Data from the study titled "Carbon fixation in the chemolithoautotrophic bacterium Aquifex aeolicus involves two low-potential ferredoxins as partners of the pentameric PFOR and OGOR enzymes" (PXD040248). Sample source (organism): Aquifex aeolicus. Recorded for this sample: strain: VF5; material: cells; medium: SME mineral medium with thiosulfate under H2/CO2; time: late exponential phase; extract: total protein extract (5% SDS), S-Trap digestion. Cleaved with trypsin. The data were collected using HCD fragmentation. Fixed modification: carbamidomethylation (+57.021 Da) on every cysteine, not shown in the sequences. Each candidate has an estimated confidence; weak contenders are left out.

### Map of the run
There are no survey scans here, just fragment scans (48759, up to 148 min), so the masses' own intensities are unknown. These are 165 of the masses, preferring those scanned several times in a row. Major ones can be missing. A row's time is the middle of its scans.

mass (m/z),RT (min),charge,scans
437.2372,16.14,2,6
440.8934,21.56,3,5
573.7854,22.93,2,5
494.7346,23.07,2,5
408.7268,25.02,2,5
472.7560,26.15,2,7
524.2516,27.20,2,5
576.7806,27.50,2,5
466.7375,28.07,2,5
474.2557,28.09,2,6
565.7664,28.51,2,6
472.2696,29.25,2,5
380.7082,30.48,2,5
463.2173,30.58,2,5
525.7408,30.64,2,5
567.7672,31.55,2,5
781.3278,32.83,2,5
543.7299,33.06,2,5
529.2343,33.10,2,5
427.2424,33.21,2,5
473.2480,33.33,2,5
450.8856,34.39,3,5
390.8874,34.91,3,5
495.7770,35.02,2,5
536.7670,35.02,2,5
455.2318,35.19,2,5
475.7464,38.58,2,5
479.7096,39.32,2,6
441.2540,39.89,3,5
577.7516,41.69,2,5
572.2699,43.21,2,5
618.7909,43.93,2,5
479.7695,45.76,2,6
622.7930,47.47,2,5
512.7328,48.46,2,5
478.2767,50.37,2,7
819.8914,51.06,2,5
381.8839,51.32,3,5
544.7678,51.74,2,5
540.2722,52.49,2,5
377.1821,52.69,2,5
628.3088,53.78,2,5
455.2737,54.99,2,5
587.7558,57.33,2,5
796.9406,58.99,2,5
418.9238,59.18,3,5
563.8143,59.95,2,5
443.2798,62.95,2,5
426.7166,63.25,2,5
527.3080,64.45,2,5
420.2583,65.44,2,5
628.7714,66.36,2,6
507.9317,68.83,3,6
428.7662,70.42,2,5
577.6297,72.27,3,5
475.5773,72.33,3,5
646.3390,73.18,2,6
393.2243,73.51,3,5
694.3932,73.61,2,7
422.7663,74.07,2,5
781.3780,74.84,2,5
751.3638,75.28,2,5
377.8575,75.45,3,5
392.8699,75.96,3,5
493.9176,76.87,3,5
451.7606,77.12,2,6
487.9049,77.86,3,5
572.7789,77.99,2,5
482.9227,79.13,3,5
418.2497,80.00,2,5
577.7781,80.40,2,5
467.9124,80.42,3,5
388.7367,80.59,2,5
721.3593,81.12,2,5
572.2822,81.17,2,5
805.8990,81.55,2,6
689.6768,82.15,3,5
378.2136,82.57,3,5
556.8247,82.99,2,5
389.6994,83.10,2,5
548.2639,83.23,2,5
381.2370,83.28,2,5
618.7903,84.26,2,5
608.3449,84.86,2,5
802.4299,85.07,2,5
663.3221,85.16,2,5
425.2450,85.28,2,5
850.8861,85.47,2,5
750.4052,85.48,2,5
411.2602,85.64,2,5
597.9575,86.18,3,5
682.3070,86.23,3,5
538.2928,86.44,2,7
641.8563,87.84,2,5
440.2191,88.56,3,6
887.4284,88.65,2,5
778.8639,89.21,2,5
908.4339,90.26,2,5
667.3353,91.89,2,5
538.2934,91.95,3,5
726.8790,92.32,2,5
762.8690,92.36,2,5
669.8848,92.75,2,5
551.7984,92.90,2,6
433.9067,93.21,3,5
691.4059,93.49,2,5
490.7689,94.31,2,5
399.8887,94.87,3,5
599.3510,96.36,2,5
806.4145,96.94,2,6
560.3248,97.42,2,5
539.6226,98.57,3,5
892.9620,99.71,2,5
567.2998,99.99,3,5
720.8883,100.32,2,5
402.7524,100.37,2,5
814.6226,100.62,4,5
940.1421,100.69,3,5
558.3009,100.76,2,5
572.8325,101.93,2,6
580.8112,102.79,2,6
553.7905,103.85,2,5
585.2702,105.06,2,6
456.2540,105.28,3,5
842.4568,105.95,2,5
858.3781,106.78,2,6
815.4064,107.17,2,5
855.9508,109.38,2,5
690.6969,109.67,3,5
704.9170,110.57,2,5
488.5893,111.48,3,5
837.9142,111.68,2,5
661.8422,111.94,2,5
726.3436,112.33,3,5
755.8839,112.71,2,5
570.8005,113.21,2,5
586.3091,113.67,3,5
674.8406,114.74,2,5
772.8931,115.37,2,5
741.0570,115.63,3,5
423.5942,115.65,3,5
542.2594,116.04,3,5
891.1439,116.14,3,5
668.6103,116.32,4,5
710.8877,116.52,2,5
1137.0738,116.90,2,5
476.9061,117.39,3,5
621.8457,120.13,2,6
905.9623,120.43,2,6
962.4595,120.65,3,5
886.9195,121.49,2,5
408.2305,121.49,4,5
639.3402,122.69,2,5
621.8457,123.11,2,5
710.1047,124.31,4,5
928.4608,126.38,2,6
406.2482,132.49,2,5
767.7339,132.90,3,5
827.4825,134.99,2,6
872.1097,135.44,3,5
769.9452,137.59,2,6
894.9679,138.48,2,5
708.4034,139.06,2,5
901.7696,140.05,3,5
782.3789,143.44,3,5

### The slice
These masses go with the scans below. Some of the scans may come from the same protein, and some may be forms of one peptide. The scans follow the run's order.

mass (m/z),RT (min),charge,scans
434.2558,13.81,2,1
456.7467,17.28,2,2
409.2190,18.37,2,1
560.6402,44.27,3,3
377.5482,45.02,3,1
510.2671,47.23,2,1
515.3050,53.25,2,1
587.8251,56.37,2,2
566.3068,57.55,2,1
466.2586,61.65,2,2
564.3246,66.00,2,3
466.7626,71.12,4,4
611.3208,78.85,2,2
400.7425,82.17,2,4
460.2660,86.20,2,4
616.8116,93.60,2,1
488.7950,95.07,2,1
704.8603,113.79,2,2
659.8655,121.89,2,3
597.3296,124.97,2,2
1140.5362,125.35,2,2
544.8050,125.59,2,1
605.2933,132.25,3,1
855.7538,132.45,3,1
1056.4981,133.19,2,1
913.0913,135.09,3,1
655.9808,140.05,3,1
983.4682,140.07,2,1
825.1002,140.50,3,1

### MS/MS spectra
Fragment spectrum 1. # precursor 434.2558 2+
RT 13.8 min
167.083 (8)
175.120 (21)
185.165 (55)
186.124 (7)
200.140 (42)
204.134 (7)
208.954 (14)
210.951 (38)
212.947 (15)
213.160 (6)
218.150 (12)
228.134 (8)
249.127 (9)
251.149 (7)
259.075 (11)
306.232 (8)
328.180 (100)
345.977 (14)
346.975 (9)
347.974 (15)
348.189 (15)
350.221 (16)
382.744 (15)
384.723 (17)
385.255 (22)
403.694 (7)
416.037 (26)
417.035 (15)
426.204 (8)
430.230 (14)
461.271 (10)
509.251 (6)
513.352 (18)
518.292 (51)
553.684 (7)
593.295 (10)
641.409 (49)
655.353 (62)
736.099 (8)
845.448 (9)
First choice: VIHGIGSGK 0.99
Fragment annotation: 185.165 a2+; 186.124 y2-H2O+; 204.134 y2+; 213.160 b2+; 228.134 int. GIG; 251.149 int. IH; 328.180 y7++; 348.189 y4+; 350.221 b3+; 384.723 y8++; 461.271 y5+; 518.292 y6+; 655.353 y7+

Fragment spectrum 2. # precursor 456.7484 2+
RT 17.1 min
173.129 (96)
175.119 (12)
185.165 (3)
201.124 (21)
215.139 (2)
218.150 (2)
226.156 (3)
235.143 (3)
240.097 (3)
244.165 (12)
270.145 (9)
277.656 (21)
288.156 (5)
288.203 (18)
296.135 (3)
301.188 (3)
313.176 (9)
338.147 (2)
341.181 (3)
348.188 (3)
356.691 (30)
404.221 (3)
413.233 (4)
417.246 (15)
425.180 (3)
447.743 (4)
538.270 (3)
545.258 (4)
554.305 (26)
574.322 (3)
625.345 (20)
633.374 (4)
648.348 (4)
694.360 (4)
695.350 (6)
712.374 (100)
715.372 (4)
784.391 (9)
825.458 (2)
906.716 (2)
First choice: SLSAHEIR 0.99
Fragment annotation: 173.129 a2+; 175.119 y1+; 201.124 b2+; 270.145 b3-H2O+; 277.656 y4++; 288.156 b3+; 288.203 y2+; 296.135 int. SAH; 313.176 y5++; 338.147 int. AHE; 341.181 b4-H2O+; 356.691 y6++; 413.233 y7++; 417.246 y3+; 425.180 int. SAHE; 447.743 p-H2O++; 554.305 y4+; 625.345 y5+; 694.360 y6-H2O+; 695.350 y6-NH3+; 712.374 y6+; 825.458 y7+

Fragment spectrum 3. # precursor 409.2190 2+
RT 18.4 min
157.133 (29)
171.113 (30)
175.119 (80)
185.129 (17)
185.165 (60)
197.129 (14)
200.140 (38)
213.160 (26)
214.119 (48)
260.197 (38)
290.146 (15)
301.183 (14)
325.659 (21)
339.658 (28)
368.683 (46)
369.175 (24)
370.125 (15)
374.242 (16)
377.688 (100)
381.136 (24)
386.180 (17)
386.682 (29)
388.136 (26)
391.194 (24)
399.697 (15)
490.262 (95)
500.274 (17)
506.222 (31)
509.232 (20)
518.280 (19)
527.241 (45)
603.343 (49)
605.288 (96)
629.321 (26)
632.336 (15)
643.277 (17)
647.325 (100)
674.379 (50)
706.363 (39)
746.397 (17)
First choice: AVEEEIK 0.95
Fragment annotation: 171.113 b2+; 260.197 y2+; 500.274 y4-H2O+; 518.280 y4+; 647.325 y5+; 746.397 y6+

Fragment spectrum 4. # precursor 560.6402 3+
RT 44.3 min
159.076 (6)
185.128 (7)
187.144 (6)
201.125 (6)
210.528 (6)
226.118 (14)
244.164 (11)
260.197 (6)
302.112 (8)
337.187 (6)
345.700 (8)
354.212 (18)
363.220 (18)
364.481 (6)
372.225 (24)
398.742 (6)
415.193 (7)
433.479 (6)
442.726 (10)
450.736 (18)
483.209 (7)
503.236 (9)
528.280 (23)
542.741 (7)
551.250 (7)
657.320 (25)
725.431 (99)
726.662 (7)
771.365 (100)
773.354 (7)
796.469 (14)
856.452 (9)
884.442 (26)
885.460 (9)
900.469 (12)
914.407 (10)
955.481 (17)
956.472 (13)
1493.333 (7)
First choice: REEIENLAPQKPQK 0.99
Fragment annotation: 185.128 int. LA; 226.118 int. PQ; 354.212 y3-H2O+; 363.220 y6++; 372.225 y3+; 398.742 y7++; 415.193 b3+; 442.726 b7++; 528.280 b4+; 657.320 b5+; 725.431 y6+; 771.365 b6+; 796.469 y7+; 856.452 a7+; 884.442 b7+; 955.481 b8+

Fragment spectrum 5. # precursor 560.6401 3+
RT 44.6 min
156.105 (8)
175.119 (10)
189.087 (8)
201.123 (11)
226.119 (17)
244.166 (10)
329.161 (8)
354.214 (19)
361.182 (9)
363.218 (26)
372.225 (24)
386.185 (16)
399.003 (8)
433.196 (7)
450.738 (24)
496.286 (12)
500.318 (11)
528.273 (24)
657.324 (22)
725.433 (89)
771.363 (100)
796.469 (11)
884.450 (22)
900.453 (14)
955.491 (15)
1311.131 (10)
The same precursor as scan 4 and at about the same time. Shared peaks include scan 4's b5+, b6+, b7+, b8+, y3+, y6+, y6++ and y7+.
First choice: REEIENLAPQKPQK 0.99
Fragment annotation: 226.119 int. PQ; 329.161 b5++; 354.214 y3-H2O+; 363.218 y6++; 372.225 y3+; 386.185 b6++; 500.318 y4+; 528.273 b4+; 657.324 b5+; 725.433 y6+; 771.363 b6+; 796.469 y7+; 884.450 b7+; 955.491 b8+

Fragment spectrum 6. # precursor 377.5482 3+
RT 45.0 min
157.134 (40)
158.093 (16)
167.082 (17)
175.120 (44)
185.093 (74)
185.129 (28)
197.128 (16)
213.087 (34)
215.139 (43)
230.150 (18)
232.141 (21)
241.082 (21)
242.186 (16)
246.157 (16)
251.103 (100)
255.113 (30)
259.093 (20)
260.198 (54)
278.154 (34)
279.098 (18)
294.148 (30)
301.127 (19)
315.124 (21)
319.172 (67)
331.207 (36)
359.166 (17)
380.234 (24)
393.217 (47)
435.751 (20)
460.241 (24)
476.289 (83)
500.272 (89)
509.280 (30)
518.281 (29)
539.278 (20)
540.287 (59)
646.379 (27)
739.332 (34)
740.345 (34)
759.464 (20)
First choice: IEELKEEIK 0.90
Fragment annotation: 215.139 a2+; 242.186 y2-H2O+; 260.198 y2+; 380.234 y6++; 435.751 y7-H2O++; 500.272 y4-H2O+; 509.280 y8++; 518.281 y4+; 646.379 y5+; 759.464 y6+

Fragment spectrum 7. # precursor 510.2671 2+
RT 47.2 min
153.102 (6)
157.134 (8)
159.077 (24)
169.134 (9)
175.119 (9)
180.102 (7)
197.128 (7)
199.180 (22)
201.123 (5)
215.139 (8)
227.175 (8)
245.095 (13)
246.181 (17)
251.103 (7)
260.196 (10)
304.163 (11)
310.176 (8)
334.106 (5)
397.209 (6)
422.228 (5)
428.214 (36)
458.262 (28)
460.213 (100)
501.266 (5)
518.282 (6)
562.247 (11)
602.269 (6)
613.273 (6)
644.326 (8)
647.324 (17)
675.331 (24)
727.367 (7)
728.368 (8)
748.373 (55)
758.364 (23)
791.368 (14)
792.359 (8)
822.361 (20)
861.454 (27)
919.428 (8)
First choice: SALTEEELK 0.99
Fragment annotation: 159.077 b2+; 260.196 y2+; 422.228 y7-H2O++; 501.266 p-H2O++; 518.282 y4+; 647.324 y5+; 748.373 y6+; 861.454 y7+

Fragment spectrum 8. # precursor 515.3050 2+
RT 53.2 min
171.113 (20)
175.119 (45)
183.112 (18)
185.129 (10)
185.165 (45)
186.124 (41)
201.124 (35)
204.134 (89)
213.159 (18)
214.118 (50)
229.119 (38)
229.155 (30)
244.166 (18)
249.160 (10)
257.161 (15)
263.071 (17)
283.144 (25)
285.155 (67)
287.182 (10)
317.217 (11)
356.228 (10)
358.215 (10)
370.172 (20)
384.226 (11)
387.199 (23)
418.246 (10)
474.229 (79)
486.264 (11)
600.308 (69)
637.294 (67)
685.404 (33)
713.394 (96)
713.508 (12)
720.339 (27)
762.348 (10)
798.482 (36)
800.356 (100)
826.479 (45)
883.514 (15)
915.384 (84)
First choice: RDTLNLIGK 0.99
Fragment annotation: 186.124 y2-H2O+; 204.134 y2+; 317.217 y3+; 486.264 b4+; 600.308 b5+; 713.394 b6+; 798.482 a7+; 826.479 b7+
Likely interfering peptide: IDYYSPDR, 2+, precursor 514.74. Ions: 175.119 y1+; 229.119 b2+; 387.199 y3+; 474.229 y4+; 637.294 y5+; 800.356 y6+; 915.384 y7+

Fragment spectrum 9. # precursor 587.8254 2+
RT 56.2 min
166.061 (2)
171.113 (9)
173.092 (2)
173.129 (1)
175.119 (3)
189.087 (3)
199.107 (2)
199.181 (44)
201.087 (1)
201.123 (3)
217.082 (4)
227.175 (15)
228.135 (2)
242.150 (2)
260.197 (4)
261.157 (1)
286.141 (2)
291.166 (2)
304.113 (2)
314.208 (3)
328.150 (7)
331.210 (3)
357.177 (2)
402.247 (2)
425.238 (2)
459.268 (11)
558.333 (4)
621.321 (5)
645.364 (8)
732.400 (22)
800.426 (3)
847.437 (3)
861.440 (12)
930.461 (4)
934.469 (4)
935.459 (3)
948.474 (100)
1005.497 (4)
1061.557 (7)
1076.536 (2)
First choice: IISESSVGAGVR 0.99
Fragment annotation: 173.129 int. IS-CO; 175.119 y1+; 189.087 int. SE-CO; 199.181 a2+; 201.123 int. IS; 217.082 int. SE; 227.175 b2+; 228.135 int. VGA; 304.113 int. SES; 314.208 b3+; 331.210 y3+; 402.247 y4+; 425.238 b4-H2O+; 459.268 y5+; 558.333 y6+; 645.364 y7+; 732.400 y8+; 861.440 y9+; 930.461 y10-H2O+; 948.474 y10+; 1061.557 y11+

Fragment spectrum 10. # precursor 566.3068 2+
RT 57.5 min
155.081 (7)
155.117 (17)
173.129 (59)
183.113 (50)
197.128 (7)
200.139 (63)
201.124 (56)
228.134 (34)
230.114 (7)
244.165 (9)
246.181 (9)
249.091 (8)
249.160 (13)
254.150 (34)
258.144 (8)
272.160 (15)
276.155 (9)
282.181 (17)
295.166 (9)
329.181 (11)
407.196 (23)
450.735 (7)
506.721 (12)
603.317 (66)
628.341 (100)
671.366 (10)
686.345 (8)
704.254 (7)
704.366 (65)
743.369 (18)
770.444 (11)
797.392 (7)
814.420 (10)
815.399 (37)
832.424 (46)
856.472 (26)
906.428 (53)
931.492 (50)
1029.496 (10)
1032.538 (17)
First choice: VTVQTPVMEK 0.99
Fragment annotation: 173.129 a2+; 183.113 b2-H2O+; 197.128 int. PV; 200.139 int. VQ-CO; 201.124 b2+; 228.134 int. VQ; 230.114 int. QT; 258.144 y2-H2O+; 276.155 y2+; 282.181 b3-H2O+; 329.181 int. TVQ; 407.196 y3+; 603.317 y5+; 704.366 y6+; 814.420 y7-H2O+; 815.399 y7-NH3+; 832.424 y7+; 931.492 y8+; 1032.538 y9+

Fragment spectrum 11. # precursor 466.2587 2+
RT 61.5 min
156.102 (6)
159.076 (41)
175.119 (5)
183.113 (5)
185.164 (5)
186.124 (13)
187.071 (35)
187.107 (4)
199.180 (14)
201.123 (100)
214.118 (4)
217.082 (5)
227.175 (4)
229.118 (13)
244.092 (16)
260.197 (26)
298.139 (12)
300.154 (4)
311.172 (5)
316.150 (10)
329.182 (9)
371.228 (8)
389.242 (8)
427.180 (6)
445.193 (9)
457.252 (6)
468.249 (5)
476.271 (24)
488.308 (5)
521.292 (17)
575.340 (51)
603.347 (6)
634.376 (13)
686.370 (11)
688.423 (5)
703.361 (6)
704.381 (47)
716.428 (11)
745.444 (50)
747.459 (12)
First choice: GEGLVSELK 0.99
Fragment annotation: 159.076 a2+; 187.071 b2+; 187.107 int. VS; 217.082 int. SE; 244.092 b3+; 260.197 y2+; 298.139 int. VSE-H2O; 300.154 int. EGL; 316.150 int. VSE; 371.228 y3-H2O+; 389.242 y3+; 457.252 p-H2O++; 476.271 y4+; 575.340 y5+; 688.423 y6+; 745.444 y7+

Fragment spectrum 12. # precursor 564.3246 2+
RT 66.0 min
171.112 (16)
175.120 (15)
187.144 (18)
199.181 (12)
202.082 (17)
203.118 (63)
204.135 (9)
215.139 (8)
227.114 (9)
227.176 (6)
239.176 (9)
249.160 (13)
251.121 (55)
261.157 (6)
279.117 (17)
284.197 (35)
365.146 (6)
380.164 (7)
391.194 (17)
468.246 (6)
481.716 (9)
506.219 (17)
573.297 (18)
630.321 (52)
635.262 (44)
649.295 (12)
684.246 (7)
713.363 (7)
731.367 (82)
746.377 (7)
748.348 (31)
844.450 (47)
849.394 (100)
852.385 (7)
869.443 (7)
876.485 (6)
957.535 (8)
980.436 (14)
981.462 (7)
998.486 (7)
First choice: GLILTGPNTGGK 0.99
Fragment annotation: 171.112 b2+; 204.135 y2+; 261.157 y3+; 284.197 b3+; 573.297 y6+; 630.321 y7+; 713.363 y8-H2O+; 731.367 y8+; 844.450 y9+; 957.535 y10+
Likely interfering peptide: FMTIEDSER, 2+, precursor 564.26. Ions: 175.120 y1+; 279.117 b2+; 380.164 b3+; 391.194 y3+; 506.219 y4+; 635.262 y5+; 748.348 y6+; 849.394 y7+; 980.436 y8+

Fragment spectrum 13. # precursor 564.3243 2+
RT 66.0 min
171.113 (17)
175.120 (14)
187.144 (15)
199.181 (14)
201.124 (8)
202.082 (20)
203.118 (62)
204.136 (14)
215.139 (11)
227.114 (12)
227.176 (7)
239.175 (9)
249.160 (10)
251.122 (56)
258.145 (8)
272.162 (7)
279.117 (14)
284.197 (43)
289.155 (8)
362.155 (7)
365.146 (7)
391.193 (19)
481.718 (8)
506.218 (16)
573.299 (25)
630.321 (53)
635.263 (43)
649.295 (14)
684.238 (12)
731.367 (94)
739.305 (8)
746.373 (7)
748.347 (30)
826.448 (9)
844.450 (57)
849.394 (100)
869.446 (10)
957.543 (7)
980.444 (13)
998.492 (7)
Same precursor as scan 12 and at about the same time. Recurring here: scan 12's b2+, b3+, y2+, y6+, y7+, y8+, y9+ and y10+.
First choice: GLILTGPNTGGK 0.99
Fragment annotation: 171.113 b2+; 204.136 y2+; 272.162 int. LTG; 284.197 b3+; 573.299 y6+; 630.321 y7+; 731.367 y8+; 826.448 y9-H2O+; 844.450 y9+; 957.543 y10+
Likely interfering peptide: FMTIEDSER, 2+, precursor 564.26. Ions: 175.120 y1+; 279.117 b2+; 391.193 y3+; 506.218 y4+; 635.263 y5+; 748.347 y6+; 849.394 y7+

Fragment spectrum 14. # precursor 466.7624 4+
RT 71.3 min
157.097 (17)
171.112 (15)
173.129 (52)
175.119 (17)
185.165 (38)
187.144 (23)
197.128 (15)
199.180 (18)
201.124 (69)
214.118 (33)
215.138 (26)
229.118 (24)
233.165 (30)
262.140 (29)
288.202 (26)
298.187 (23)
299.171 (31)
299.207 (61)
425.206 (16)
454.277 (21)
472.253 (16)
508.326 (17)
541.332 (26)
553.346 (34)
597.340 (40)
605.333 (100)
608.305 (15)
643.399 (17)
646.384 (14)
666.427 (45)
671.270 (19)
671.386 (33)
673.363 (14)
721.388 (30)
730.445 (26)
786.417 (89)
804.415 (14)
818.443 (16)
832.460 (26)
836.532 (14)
First choice: VEDTQKPTEGIIVHIGK 0.90
Fragment annotation: 201.124 a2+; 229.118 b2+; 299.207 y3-H2O+; 454.277 y4+; 553.346 y5+; 646.384 y12++; 666.427 y6+; 818.443 y15++; 836.532 y8+

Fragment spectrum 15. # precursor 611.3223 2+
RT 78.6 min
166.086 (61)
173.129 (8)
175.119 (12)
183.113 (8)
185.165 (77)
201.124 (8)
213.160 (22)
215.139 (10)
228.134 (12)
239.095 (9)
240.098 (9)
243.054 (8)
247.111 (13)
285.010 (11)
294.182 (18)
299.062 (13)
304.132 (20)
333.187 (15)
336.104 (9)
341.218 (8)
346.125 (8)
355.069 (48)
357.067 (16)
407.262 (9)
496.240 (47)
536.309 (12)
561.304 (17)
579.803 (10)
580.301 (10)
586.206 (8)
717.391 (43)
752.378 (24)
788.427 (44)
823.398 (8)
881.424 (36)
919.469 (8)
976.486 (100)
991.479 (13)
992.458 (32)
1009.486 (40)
First choice: LVQESEEIFK 0.99
Fragment annotation: 185.165 a2+; 213.160 b2+; 294.182 y2+; 341.218 b3+; 346.125 int. ESE; 407.262 y3+; 496.240 y8-H2O++; 536.309 y4+; 752.378 y6+; 881.424 y7+; 991.479 y8-H2O+; 992.458 y8-NH3+; 1009.486 y8+
Likely interfering peptide: VM[Oxidation]GMAGVLDSAR, 2+, precursor 611.80. Ions: 175.119 y1+; 247.111 b2+; 304.132 b3+; 333.187 y3+; 717.391 y7+; 788.427 y8+; 919.469 y9+; 976.486 y10+

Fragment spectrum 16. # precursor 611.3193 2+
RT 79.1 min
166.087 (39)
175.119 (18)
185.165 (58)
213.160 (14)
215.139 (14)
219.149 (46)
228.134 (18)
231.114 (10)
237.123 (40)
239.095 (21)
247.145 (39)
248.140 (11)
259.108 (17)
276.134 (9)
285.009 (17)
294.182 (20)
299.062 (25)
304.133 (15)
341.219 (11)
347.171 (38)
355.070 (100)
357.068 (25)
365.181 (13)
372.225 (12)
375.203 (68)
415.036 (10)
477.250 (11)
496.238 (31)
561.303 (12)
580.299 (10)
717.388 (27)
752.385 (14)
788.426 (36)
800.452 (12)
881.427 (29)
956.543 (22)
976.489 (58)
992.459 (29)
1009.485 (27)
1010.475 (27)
Same precursor as scan 15. Recurring here: scan 15's b2+, b3+, y2+, y6+, y7+ and y8+.
First choice: LVQESEEIFK 0.90
Fragment annotation: 185.165 a2+; 213.160 b2+; 294.182 y2+; 341.219 b3+; 496.238 y8-H2O++; 752.385 y6+; 881.427 y7+; 992.459 y8-NH3+; 1009.485 y8+
Likely interfering peptide: VM[Oxidation]GMAGVLDSAR, 2+, precursor 611.80. Ions: 175.119 y1+; 304.133 b3+; 561.303 y5+; 717.388 y7+; 788.426 y8+; 976.489 y10+

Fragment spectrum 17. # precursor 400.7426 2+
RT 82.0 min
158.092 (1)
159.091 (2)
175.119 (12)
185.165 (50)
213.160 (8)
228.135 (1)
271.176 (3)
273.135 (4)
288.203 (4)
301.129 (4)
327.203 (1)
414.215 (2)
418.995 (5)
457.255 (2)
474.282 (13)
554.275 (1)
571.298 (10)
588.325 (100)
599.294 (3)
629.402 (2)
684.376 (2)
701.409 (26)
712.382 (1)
First choice: unassigned

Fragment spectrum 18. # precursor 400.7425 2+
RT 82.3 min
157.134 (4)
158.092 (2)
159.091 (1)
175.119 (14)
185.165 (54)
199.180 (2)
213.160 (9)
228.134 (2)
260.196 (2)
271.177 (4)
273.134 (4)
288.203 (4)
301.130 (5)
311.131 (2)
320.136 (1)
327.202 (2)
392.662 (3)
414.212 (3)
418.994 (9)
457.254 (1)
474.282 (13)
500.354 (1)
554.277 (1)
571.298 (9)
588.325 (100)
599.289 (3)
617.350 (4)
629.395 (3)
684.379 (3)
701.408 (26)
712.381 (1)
First choice: unknown

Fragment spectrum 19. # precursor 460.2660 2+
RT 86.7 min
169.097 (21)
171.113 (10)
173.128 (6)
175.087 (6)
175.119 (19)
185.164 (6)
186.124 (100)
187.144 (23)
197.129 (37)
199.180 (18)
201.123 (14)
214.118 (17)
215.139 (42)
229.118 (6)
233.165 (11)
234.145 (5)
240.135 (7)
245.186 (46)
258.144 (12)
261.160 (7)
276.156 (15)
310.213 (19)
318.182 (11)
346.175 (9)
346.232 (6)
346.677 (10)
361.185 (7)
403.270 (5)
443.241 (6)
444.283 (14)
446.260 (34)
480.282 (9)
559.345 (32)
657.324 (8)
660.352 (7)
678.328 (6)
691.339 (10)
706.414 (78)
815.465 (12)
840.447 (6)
First choice: NVFLGLEK 0.99
Fragment annotation: 171.113 int. LG; 186.124 a2+; 214.118 b2+; 233.165 int. FL-CO; 258.144 y2-H2O+; 261.160 int. FL; 276.156 y2+; 318.182 int. FLG; 361.185 b3+; 446.260 y4+; 559.345 y5+; 706.414 y6+

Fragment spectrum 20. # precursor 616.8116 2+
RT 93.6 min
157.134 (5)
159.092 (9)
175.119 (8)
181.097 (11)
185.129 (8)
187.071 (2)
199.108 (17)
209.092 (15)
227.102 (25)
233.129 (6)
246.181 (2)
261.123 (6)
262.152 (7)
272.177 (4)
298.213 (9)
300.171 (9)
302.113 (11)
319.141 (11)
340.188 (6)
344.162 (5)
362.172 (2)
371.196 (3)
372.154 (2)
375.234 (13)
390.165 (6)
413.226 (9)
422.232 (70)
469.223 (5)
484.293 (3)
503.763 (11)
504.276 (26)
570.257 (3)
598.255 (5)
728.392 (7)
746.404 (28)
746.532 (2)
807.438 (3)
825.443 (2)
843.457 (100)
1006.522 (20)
First choice: EPYPELELSR 0.99
Fragment annotation: 175.119 y1+; 199.108 a2+; 209.092 b2-H2O+; 227.102 b2+; 233.129 int. PY-CO; 261.123 int. PY; 262.152 y2+; 340.188 int. PEL; 362.172 a3+; 372.154 b3-H2O+; 375.234 y3+; 390.165 b3+; 413.226 y7-H2O++; 422.232 y7++; 503.763 y8++; 504.276 y4+; 598.255 b5-H2O+; 728.392 y6-H2O+; 746.404 y6+; 825.443 y7-H2O+; 843.457 y7+; 1006.522 y8+

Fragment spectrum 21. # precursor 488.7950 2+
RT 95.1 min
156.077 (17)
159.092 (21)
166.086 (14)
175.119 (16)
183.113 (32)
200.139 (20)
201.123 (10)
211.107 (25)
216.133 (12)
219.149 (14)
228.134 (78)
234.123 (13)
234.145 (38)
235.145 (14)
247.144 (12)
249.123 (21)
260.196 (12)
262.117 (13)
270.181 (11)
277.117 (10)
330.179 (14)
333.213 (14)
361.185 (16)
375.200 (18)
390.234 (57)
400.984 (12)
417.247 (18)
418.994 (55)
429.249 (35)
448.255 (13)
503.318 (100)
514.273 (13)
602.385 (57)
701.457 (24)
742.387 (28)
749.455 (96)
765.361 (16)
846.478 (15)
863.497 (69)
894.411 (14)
First choice: INFVIGVSK 0.99
Fragment annotation: 200.139 a2+; 211.107 b2-NH3+; 216.133 y2-H2O+; 219.149 int. FV-CO; 228.134 b2+; 234.123 int. NF-CO; 234.145 y2+; 247.144 int. FV; 262.117 int. NF; 270.181 int. VIG; 333.213 y3+; 361.185 int. NFV; 375.200 b3+; 390.234 y4+; 417.247 int. FVIG; 503.318 y5+; 602.385 y6+; 749.455 y7+; 846.478 y8-NH3+; 863.497 y8+

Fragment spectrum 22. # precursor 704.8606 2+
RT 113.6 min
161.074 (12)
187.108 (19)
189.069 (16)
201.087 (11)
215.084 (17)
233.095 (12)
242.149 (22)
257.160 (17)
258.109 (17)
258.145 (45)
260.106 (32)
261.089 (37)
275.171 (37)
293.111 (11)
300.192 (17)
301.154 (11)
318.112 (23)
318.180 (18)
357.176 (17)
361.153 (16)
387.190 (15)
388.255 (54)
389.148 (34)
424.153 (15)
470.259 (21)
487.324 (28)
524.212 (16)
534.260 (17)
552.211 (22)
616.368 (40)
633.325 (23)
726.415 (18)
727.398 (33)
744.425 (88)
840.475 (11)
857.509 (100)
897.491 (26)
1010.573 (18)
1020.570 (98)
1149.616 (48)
First choice: AGMEYIQEVIQK 0.99
Fragment annotation: 161.074 int. GM-CO; 189.069 int. GM; 233.095 int. ME-CO; 242.149 int. IQ; 257.160 y2-H2O+; 258.109 int. QE; 258.145 y2-NH3+; 260.106 b3+; 261.089 int. ME; 275.171 y2+; 293.111 int. EY; 318.112 int. GME; 357.176 int. QEV; 361.153 a4+; 388.255 y3+; 389.148 b4+; 424.153 int. MEY; 470.259 int. IQEV; 487.324 y4+; 552.211 b5+; 616.368 y5+; 726.415 y6-H2O+; 727.398 y6-NH3+; 744.425 y6+; 840.475 y7-NH3+; 857.509 y7+; 1020.570 y8+; 1149.616 y9+

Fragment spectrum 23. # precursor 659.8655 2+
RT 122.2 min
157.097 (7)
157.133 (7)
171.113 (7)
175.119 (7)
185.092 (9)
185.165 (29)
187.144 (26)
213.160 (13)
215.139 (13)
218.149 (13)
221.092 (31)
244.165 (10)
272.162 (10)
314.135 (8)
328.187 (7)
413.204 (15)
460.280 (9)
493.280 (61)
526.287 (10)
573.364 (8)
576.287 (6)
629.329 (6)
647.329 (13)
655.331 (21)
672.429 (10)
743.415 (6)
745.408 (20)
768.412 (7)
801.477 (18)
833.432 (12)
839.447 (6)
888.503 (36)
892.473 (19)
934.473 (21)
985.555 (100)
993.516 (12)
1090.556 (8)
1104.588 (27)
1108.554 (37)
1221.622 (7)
First choice: YGIPSEVIEIAK 0.99
Fragment annotation: 157.097 int. PS-CO; 171.113 int. GI; 185.092 int. PS; 218.149 y2+; 221.092 b2+; 314.135 int. PSE; 413.204 int. PSEV; 460.280 y4+; 493.280 y9++; 526.287 int. PSEVI; 573.364 y5+; 655.331 int. PSEVIE; 672.429 y6+; 801.477 y7+; 888.503 y8+; 985.555 y9+
Likely interfering peptide: VLDTFGLEGELK, 2+, precursor 660.86. Ions: 213.160 b2+; 328.187 b3+; 745.408 y7+; 892.473 y8+; 1108.554 y10+

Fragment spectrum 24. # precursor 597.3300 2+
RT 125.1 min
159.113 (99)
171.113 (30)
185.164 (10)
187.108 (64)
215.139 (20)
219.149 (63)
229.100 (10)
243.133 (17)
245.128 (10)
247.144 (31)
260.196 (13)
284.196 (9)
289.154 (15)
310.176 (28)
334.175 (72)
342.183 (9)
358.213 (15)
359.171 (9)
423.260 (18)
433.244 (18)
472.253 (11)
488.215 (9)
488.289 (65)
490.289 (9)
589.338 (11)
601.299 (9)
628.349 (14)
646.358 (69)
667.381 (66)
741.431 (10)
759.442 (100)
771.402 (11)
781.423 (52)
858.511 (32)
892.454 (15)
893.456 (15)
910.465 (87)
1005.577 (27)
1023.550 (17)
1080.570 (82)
First choice: LGIENPFLYK 0.99
Fragment annotation: 171.113 b2+; 284.196 b3+; 310.176 y2+; 358.213 int. PFL; 359.171 int. NPF; 423.260 y3+; 472.253 int. NPFL; 488.215 int. ENPF; 667.381 y5+; 771.402 b7+; 781.423 y6+; 892.454 y7-H2O+; 893.456 y7-H2O+ 13C; 910.465 y7+; 1023.550 y8+; 1080.570 y9+

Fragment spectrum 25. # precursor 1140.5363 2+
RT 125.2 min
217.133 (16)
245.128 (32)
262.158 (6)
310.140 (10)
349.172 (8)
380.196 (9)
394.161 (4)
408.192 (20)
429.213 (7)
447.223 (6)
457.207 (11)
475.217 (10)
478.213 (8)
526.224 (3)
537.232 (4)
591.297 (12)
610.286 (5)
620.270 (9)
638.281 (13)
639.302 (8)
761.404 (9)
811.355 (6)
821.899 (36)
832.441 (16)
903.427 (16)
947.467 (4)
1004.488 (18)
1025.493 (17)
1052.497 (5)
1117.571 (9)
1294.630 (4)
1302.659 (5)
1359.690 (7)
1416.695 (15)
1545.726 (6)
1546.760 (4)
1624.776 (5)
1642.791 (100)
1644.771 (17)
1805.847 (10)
First choice: ETPFYPEGGGQIGDAGIIESDK 0.99
Fragment annotation: 217.133 int. PF-CO; 245.128 int. PF; 310.140 b3-H2O+; 349.172 y3+; 408.192 int. PFY; 447.223 a4+; 457.207 b4-H2O+; 475.217 b4+; 478.213 y4+; 526.224 int. PEGGGQ; 537.232 int. FYPE; 591.297 y5+; 610.286 a5+; 620.270 b5-H2O+; 638.281 b5+; 761.404 y7+; 821.899 y17++; 832.441 y8+; 903.427 y18++; 947.467 y9+; 1004.488 y10+; 1025.493 y20++; 1117.571 y11+; 1302.659 y13+; 1416.695 y15+; 1545.726 y16+; 1624.776 y17-H2O+; 1642.791 y17+; 1805.847 y18+

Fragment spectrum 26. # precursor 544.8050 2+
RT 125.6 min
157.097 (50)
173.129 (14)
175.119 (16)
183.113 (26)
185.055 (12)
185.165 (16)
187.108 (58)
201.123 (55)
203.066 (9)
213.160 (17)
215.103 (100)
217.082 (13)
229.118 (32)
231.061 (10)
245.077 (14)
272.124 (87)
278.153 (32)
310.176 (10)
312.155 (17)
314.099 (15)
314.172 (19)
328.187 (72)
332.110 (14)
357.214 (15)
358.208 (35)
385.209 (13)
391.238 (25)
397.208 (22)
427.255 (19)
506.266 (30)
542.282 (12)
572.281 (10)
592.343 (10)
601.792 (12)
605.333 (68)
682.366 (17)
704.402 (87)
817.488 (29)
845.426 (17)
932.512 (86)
First choice: GVDLVVDIMK 0.99
Fragment annotation: 157.097 b2+; 185.165 int. LV-CO; 187.108 int. VD-CO; 201.123 int. DL-CO; 213.160 int. LV; 215.103 int. VD; 229.118 int. DL; 272.124 b3+; 278.153 y2+; 314.172 int. VVD; 328.187 int. VDL; 357.214 a4+; 385.209 b4+; 391.238 y3+; 427.255 int. VDLV; 506.266 y4+; 605.333 y5+; 704.402 y6+; 817.488 y7+; 932.512 y8+

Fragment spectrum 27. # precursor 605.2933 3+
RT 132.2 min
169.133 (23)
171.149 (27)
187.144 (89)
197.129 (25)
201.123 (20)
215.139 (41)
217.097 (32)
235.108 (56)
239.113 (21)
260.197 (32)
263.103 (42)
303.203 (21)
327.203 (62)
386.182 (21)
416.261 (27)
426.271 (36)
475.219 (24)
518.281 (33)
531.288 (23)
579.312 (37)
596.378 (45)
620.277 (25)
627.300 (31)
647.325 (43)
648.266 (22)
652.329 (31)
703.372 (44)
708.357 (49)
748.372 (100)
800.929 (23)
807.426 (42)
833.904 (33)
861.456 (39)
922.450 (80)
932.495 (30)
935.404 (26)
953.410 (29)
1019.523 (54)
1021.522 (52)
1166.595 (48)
Compared with scan 7, the neutral mass is about 794.34 Da heavier. Shared peaks include scan 7's y2+, y4+, y5+, y6+ and y7+. Moved by the same mass: scan 7's b2+ to 953.410 (b8+ here).
First choice: FDFTHFSALTEEELK 0.99
Fragment annotation: 187.144 int. LT-CO; 197.129 int. LT-H2O; 215.139 int. LT; 235.108 a2+; 239.113 int. TH; 260.197 y2+; 263.103 b2+; 386.182 int. FTH; 518.281 y4+; 647.325 y5+; 652.329 y11++; 748.372 y6+; 833.904 y14++; 861.456 y7+; 932.495 y8+; 935.404 b8-H2O+; 953.410 b8+; 1019.523 y9+; 1166.595 y10+
Likely interfering peptide: VVQVIGPVVDVEFEGVK, 3+, precursor 605.01. Ions: 303.203 y3+; 327.203 b3+; 426.271 b4+; 579.312 y5+; 596.378 b6+; 708.357 y6+; 807.426 y7+; 922.450 y8+; 1021.522 y9+

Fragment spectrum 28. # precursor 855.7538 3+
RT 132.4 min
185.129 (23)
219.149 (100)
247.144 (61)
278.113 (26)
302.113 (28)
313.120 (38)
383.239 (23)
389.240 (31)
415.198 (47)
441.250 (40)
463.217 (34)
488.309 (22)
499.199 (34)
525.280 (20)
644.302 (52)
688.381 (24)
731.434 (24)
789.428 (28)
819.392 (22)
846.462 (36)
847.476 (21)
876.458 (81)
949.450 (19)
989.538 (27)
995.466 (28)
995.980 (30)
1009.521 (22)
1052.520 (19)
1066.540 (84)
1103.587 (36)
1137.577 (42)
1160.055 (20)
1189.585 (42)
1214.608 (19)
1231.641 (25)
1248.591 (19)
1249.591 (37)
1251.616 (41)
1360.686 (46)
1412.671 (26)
First choice: VFTDIGDEQSIEQNLSTFSAHVK 0.99
Fragment annotation: 219.149 a2+; 247.144 b2+; 383.239 y3+; 463.217 b4+; 688.381 y6+; 789.428 y7+; 876.458 y8+; 989.538 y9+; 995.466 y18++; 1103.587 y10+; 1160.055 y21++; 1214.608 y11-NH3+; 1231.641 y11+; 1360.686 y12+

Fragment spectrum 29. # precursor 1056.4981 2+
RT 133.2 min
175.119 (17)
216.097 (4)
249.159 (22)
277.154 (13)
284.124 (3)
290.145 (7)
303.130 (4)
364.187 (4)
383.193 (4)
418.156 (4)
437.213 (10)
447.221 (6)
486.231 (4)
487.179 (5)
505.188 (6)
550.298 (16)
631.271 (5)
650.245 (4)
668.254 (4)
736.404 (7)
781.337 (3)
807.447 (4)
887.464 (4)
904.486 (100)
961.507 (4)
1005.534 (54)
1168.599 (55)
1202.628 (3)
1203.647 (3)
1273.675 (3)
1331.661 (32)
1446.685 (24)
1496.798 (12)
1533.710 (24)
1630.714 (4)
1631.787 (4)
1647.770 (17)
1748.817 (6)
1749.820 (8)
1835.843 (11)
First choice: LYSTNSDYYTPASVLFDR 0.99
Fragment annotation: 175.119 y1+; 216.097 int. TN; 249.159 a2+; 277.154 b2+; 290.145 y2+; 303.130 int. STN; 364.187 b3+; 418.156 int. TNSD; 437.213 y3+; 447.221 b4-H2O+; 550.298 y4+; 736.404 y6+; 781.337 b7+; 887.464 y8-NH3+; 904.486 y8+; 1005.534 y9+; 1168.599 y10+; 1331.661 y11+; 1446.685 y12+; 1533.710 y13+; 1647.770 y14+; 1748.817 y15+; 1749.820 y15+ 13C; 1835.843 y16+

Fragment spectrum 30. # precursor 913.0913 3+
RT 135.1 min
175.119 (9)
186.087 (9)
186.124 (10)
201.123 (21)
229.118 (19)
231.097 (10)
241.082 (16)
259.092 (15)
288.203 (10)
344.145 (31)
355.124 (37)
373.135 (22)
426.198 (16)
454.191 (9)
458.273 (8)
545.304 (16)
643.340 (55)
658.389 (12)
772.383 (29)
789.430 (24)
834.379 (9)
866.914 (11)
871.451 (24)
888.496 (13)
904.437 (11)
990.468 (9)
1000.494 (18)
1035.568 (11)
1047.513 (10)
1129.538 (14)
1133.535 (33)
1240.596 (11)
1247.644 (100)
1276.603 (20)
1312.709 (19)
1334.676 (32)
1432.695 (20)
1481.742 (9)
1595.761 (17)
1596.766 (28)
First choice: EENVGDFTLHYGVFEEVEPEELR 0.99
Fragment annotation: 175.119 y1+; 231.097 a2+; 241.082 b2-H2O+; 259.092 b2+; 288.203 y2+; 355.124 b3-H2O+; 373.135 b3+; 454.191 b4-H2O+; 643.340 y5+; 772.383 y6+; 866.914 y14++; 871.451 y7+; 1000.494 y8+; 1047.513 y17++; 1129.538 y9+; 1133.535 y19++; 1276.603 y10+; 1432.695 y12+; 1595.761 y13+
Likely interfering peptide: VEDFSPDFVMLSSPVR, 2+, precursor 912.95. Ions: 229.118 b2+; 344.145 b3+; 458.273 y4+; 545.304 y5+; 658.389 y6+; 789.430 y7+; 888.496 y8+; 1035.568 y9+; 1247.644 y11+; 1334.676 y12+; 1481.742 y13+; 1596.766 y14+

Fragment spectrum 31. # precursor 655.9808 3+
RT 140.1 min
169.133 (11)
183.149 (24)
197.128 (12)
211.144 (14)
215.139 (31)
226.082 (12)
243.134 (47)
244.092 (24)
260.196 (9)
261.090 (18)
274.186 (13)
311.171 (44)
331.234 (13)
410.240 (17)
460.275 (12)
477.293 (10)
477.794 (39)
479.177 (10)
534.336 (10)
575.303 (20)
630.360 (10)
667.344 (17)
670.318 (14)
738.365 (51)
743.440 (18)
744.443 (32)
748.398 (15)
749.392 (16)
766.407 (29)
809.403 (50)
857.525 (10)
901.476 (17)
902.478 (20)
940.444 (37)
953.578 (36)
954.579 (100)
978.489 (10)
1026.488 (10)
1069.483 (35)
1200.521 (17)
First choice: ENLPVNVMEMAYDEALK 0.99
Fragment annotation: 226.082 b2-H2O+; 244.092 b2+; 260.196 y2+; 311.171 int. PVN; 331.234 y3+; 410.240 int. PVNV; 460.275 y4+; 479.177 int. AYDE; 575.303 y5+; 667.344 b6+; 670.318 int. PVNVME; 738.365 y6+; 748.398 b7-H2O+; 766.407 b7+; 809.403 y7+; 940.444 y8+; 1026.488 b9+; 1069.483 y9+; 1200.521 y10+

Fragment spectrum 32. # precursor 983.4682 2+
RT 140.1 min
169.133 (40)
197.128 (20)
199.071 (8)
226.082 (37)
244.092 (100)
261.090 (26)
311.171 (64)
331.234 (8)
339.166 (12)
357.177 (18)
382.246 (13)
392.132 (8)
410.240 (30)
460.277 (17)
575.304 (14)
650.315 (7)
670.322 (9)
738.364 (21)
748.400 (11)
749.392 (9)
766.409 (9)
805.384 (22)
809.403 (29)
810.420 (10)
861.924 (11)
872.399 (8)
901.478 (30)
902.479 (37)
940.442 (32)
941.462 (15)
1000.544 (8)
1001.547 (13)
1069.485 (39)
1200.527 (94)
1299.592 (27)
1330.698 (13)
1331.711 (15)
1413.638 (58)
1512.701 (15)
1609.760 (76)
Same neutral mass as scan 31, in a different charge state and at about the same time. Shared peaks include scan 31's y3+, y4+, y5+, y6+, y7+, y8+, y9+ and y10+.
First choice: ENLPVNVMEMAYDEALK 0.99
Fragment annotation: 169.133 int. PV-CO; 197.128 int. PV; 226.082 b2-H2O+; 244.092 b2+; 261.090 int. ME; 311.171 int. PVN; 331.234 y3+; 339.166 b3-H2O+; 357.177 b3+; 392.132 int. MEM; 410.240 int. PVNV; 460.277 y4+; 575.304 y5+; 650.315 b6-NH3+; 670.322 int. PVNVME; 738.364 y6+; 748.400 b7-H2O+; 766.409 b7+; 805.384 y14++; 809.403 y7+; 861.924 y15++; 940.442 y8+; 1069.485 y9+; 1200.527 y10+; 1299.592 y11+; 1413.638 y12+; 1512.701 y13+; 1609.760 y14+

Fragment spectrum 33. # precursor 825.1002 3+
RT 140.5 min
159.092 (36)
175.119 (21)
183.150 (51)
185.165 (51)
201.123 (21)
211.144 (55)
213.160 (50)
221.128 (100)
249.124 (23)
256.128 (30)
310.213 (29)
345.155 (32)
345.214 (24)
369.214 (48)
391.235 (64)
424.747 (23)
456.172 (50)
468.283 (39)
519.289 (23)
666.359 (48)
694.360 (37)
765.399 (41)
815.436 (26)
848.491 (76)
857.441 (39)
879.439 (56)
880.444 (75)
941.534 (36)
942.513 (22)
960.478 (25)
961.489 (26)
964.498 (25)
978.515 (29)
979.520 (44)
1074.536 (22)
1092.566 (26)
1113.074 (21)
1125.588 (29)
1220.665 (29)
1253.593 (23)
First choice: SAPLVPENDPTLLFVNAGM[Oxidation]VPFK at M+1 0.90
Fragment annotation: 256.128 b3+; 310.213 int. PLV; 369.214 b4+; 391.235 y3+; 456.172 int. PEND; 468.283 b5+; 694.360 y6+; 765.399 y7+; 879.439 y8+; 880.444 y8+ 13C; 961.489 y9-NH3+; 978.515 y9+; 979.520 y9+ 13C; 1125.588 y10+

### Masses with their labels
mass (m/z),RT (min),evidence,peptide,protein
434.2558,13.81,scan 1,VIHGIGSGK,mutS2
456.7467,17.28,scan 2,SLSAHEIR,alaS
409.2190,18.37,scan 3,AVEEEIK,mutS2
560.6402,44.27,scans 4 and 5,REEIENLAPQKPQK,mutS2
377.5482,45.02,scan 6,IEELKEEIK,alaS
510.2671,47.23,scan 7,SALTEEELK,alaS
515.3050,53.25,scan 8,RDTLNLIGK,mutS2
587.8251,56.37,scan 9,IISESSVGAGVR,alaS
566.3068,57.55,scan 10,VTVQTPVMEK,mutS2
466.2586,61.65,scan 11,GEGLVSELK,alaS
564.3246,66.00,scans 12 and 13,GLILTGPNTGGK,mutS2
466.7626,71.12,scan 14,VEDTQKPTEGIIVHIGK,alaS
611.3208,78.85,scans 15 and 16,LVQESEEIFK,mutS2
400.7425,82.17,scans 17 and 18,unknown,-
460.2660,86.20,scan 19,NVFLGLEK,alaS
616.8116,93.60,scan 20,EPYPELELSR,alaS
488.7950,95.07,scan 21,INFVIGVSK,alaS
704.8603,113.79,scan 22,AGMEYIQEVIQK,alaS
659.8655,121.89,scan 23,YGIPSEVIEIAK,mutS2
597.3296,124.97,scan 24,LGIENPFLYK,alaS
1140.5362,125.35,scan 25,ETPFYPEGGGQIGDAGIIESDK,alaS
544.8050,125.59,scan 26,GVDLVVDIMK,alaS
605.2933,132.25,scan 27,FDFTHFSALTEEELK,alaS
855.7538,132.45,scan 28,VFTDIGDEQSIEQNLSTFSAHVK,mutS2
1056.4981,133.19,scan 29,LYSTNSDYYTPASVLFDR,mutS2
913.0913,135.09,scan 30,EENVGDFTLHYGVFEEVEPEELR,alaS
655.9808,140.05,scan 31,ENLPVNVMEMAYDEALK,alaS
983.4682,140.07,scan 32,ENLPVNVMEMAYDEALK,alaS
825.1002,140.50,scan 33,SAPLVPENDPTLLFVNAGM[Oxidation]VPFK at M+1,alaS

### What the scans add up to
- Scans 1, 3, 4, 5, 8, 10, 12, 13, 15, 16, 23, 28 and 29: 10 peptides of Endonuclease MutS2 (mutS2, O67287). These scans cover residues 158-164, 324-335, 369-391, 449-466, 492-503, 577-586, 602-615, 669-687 and 713-721 of its 762 residues.
- Scans 2, 6, 7, 9, 11, 14, 19, 20, 21, 22, 24, 25, 26, 27, 30, 31, 32 and 33: 17 peptides of Alanine--tRNA ligase (alaS, O67323). These scans cover residues 2-9, 26-56, 310-339, 359-370, 470-478, 489-510, 515-531, 591-605, 617-633, 677-688, 727-735, 759-781 and 806-814 of its 867 residues.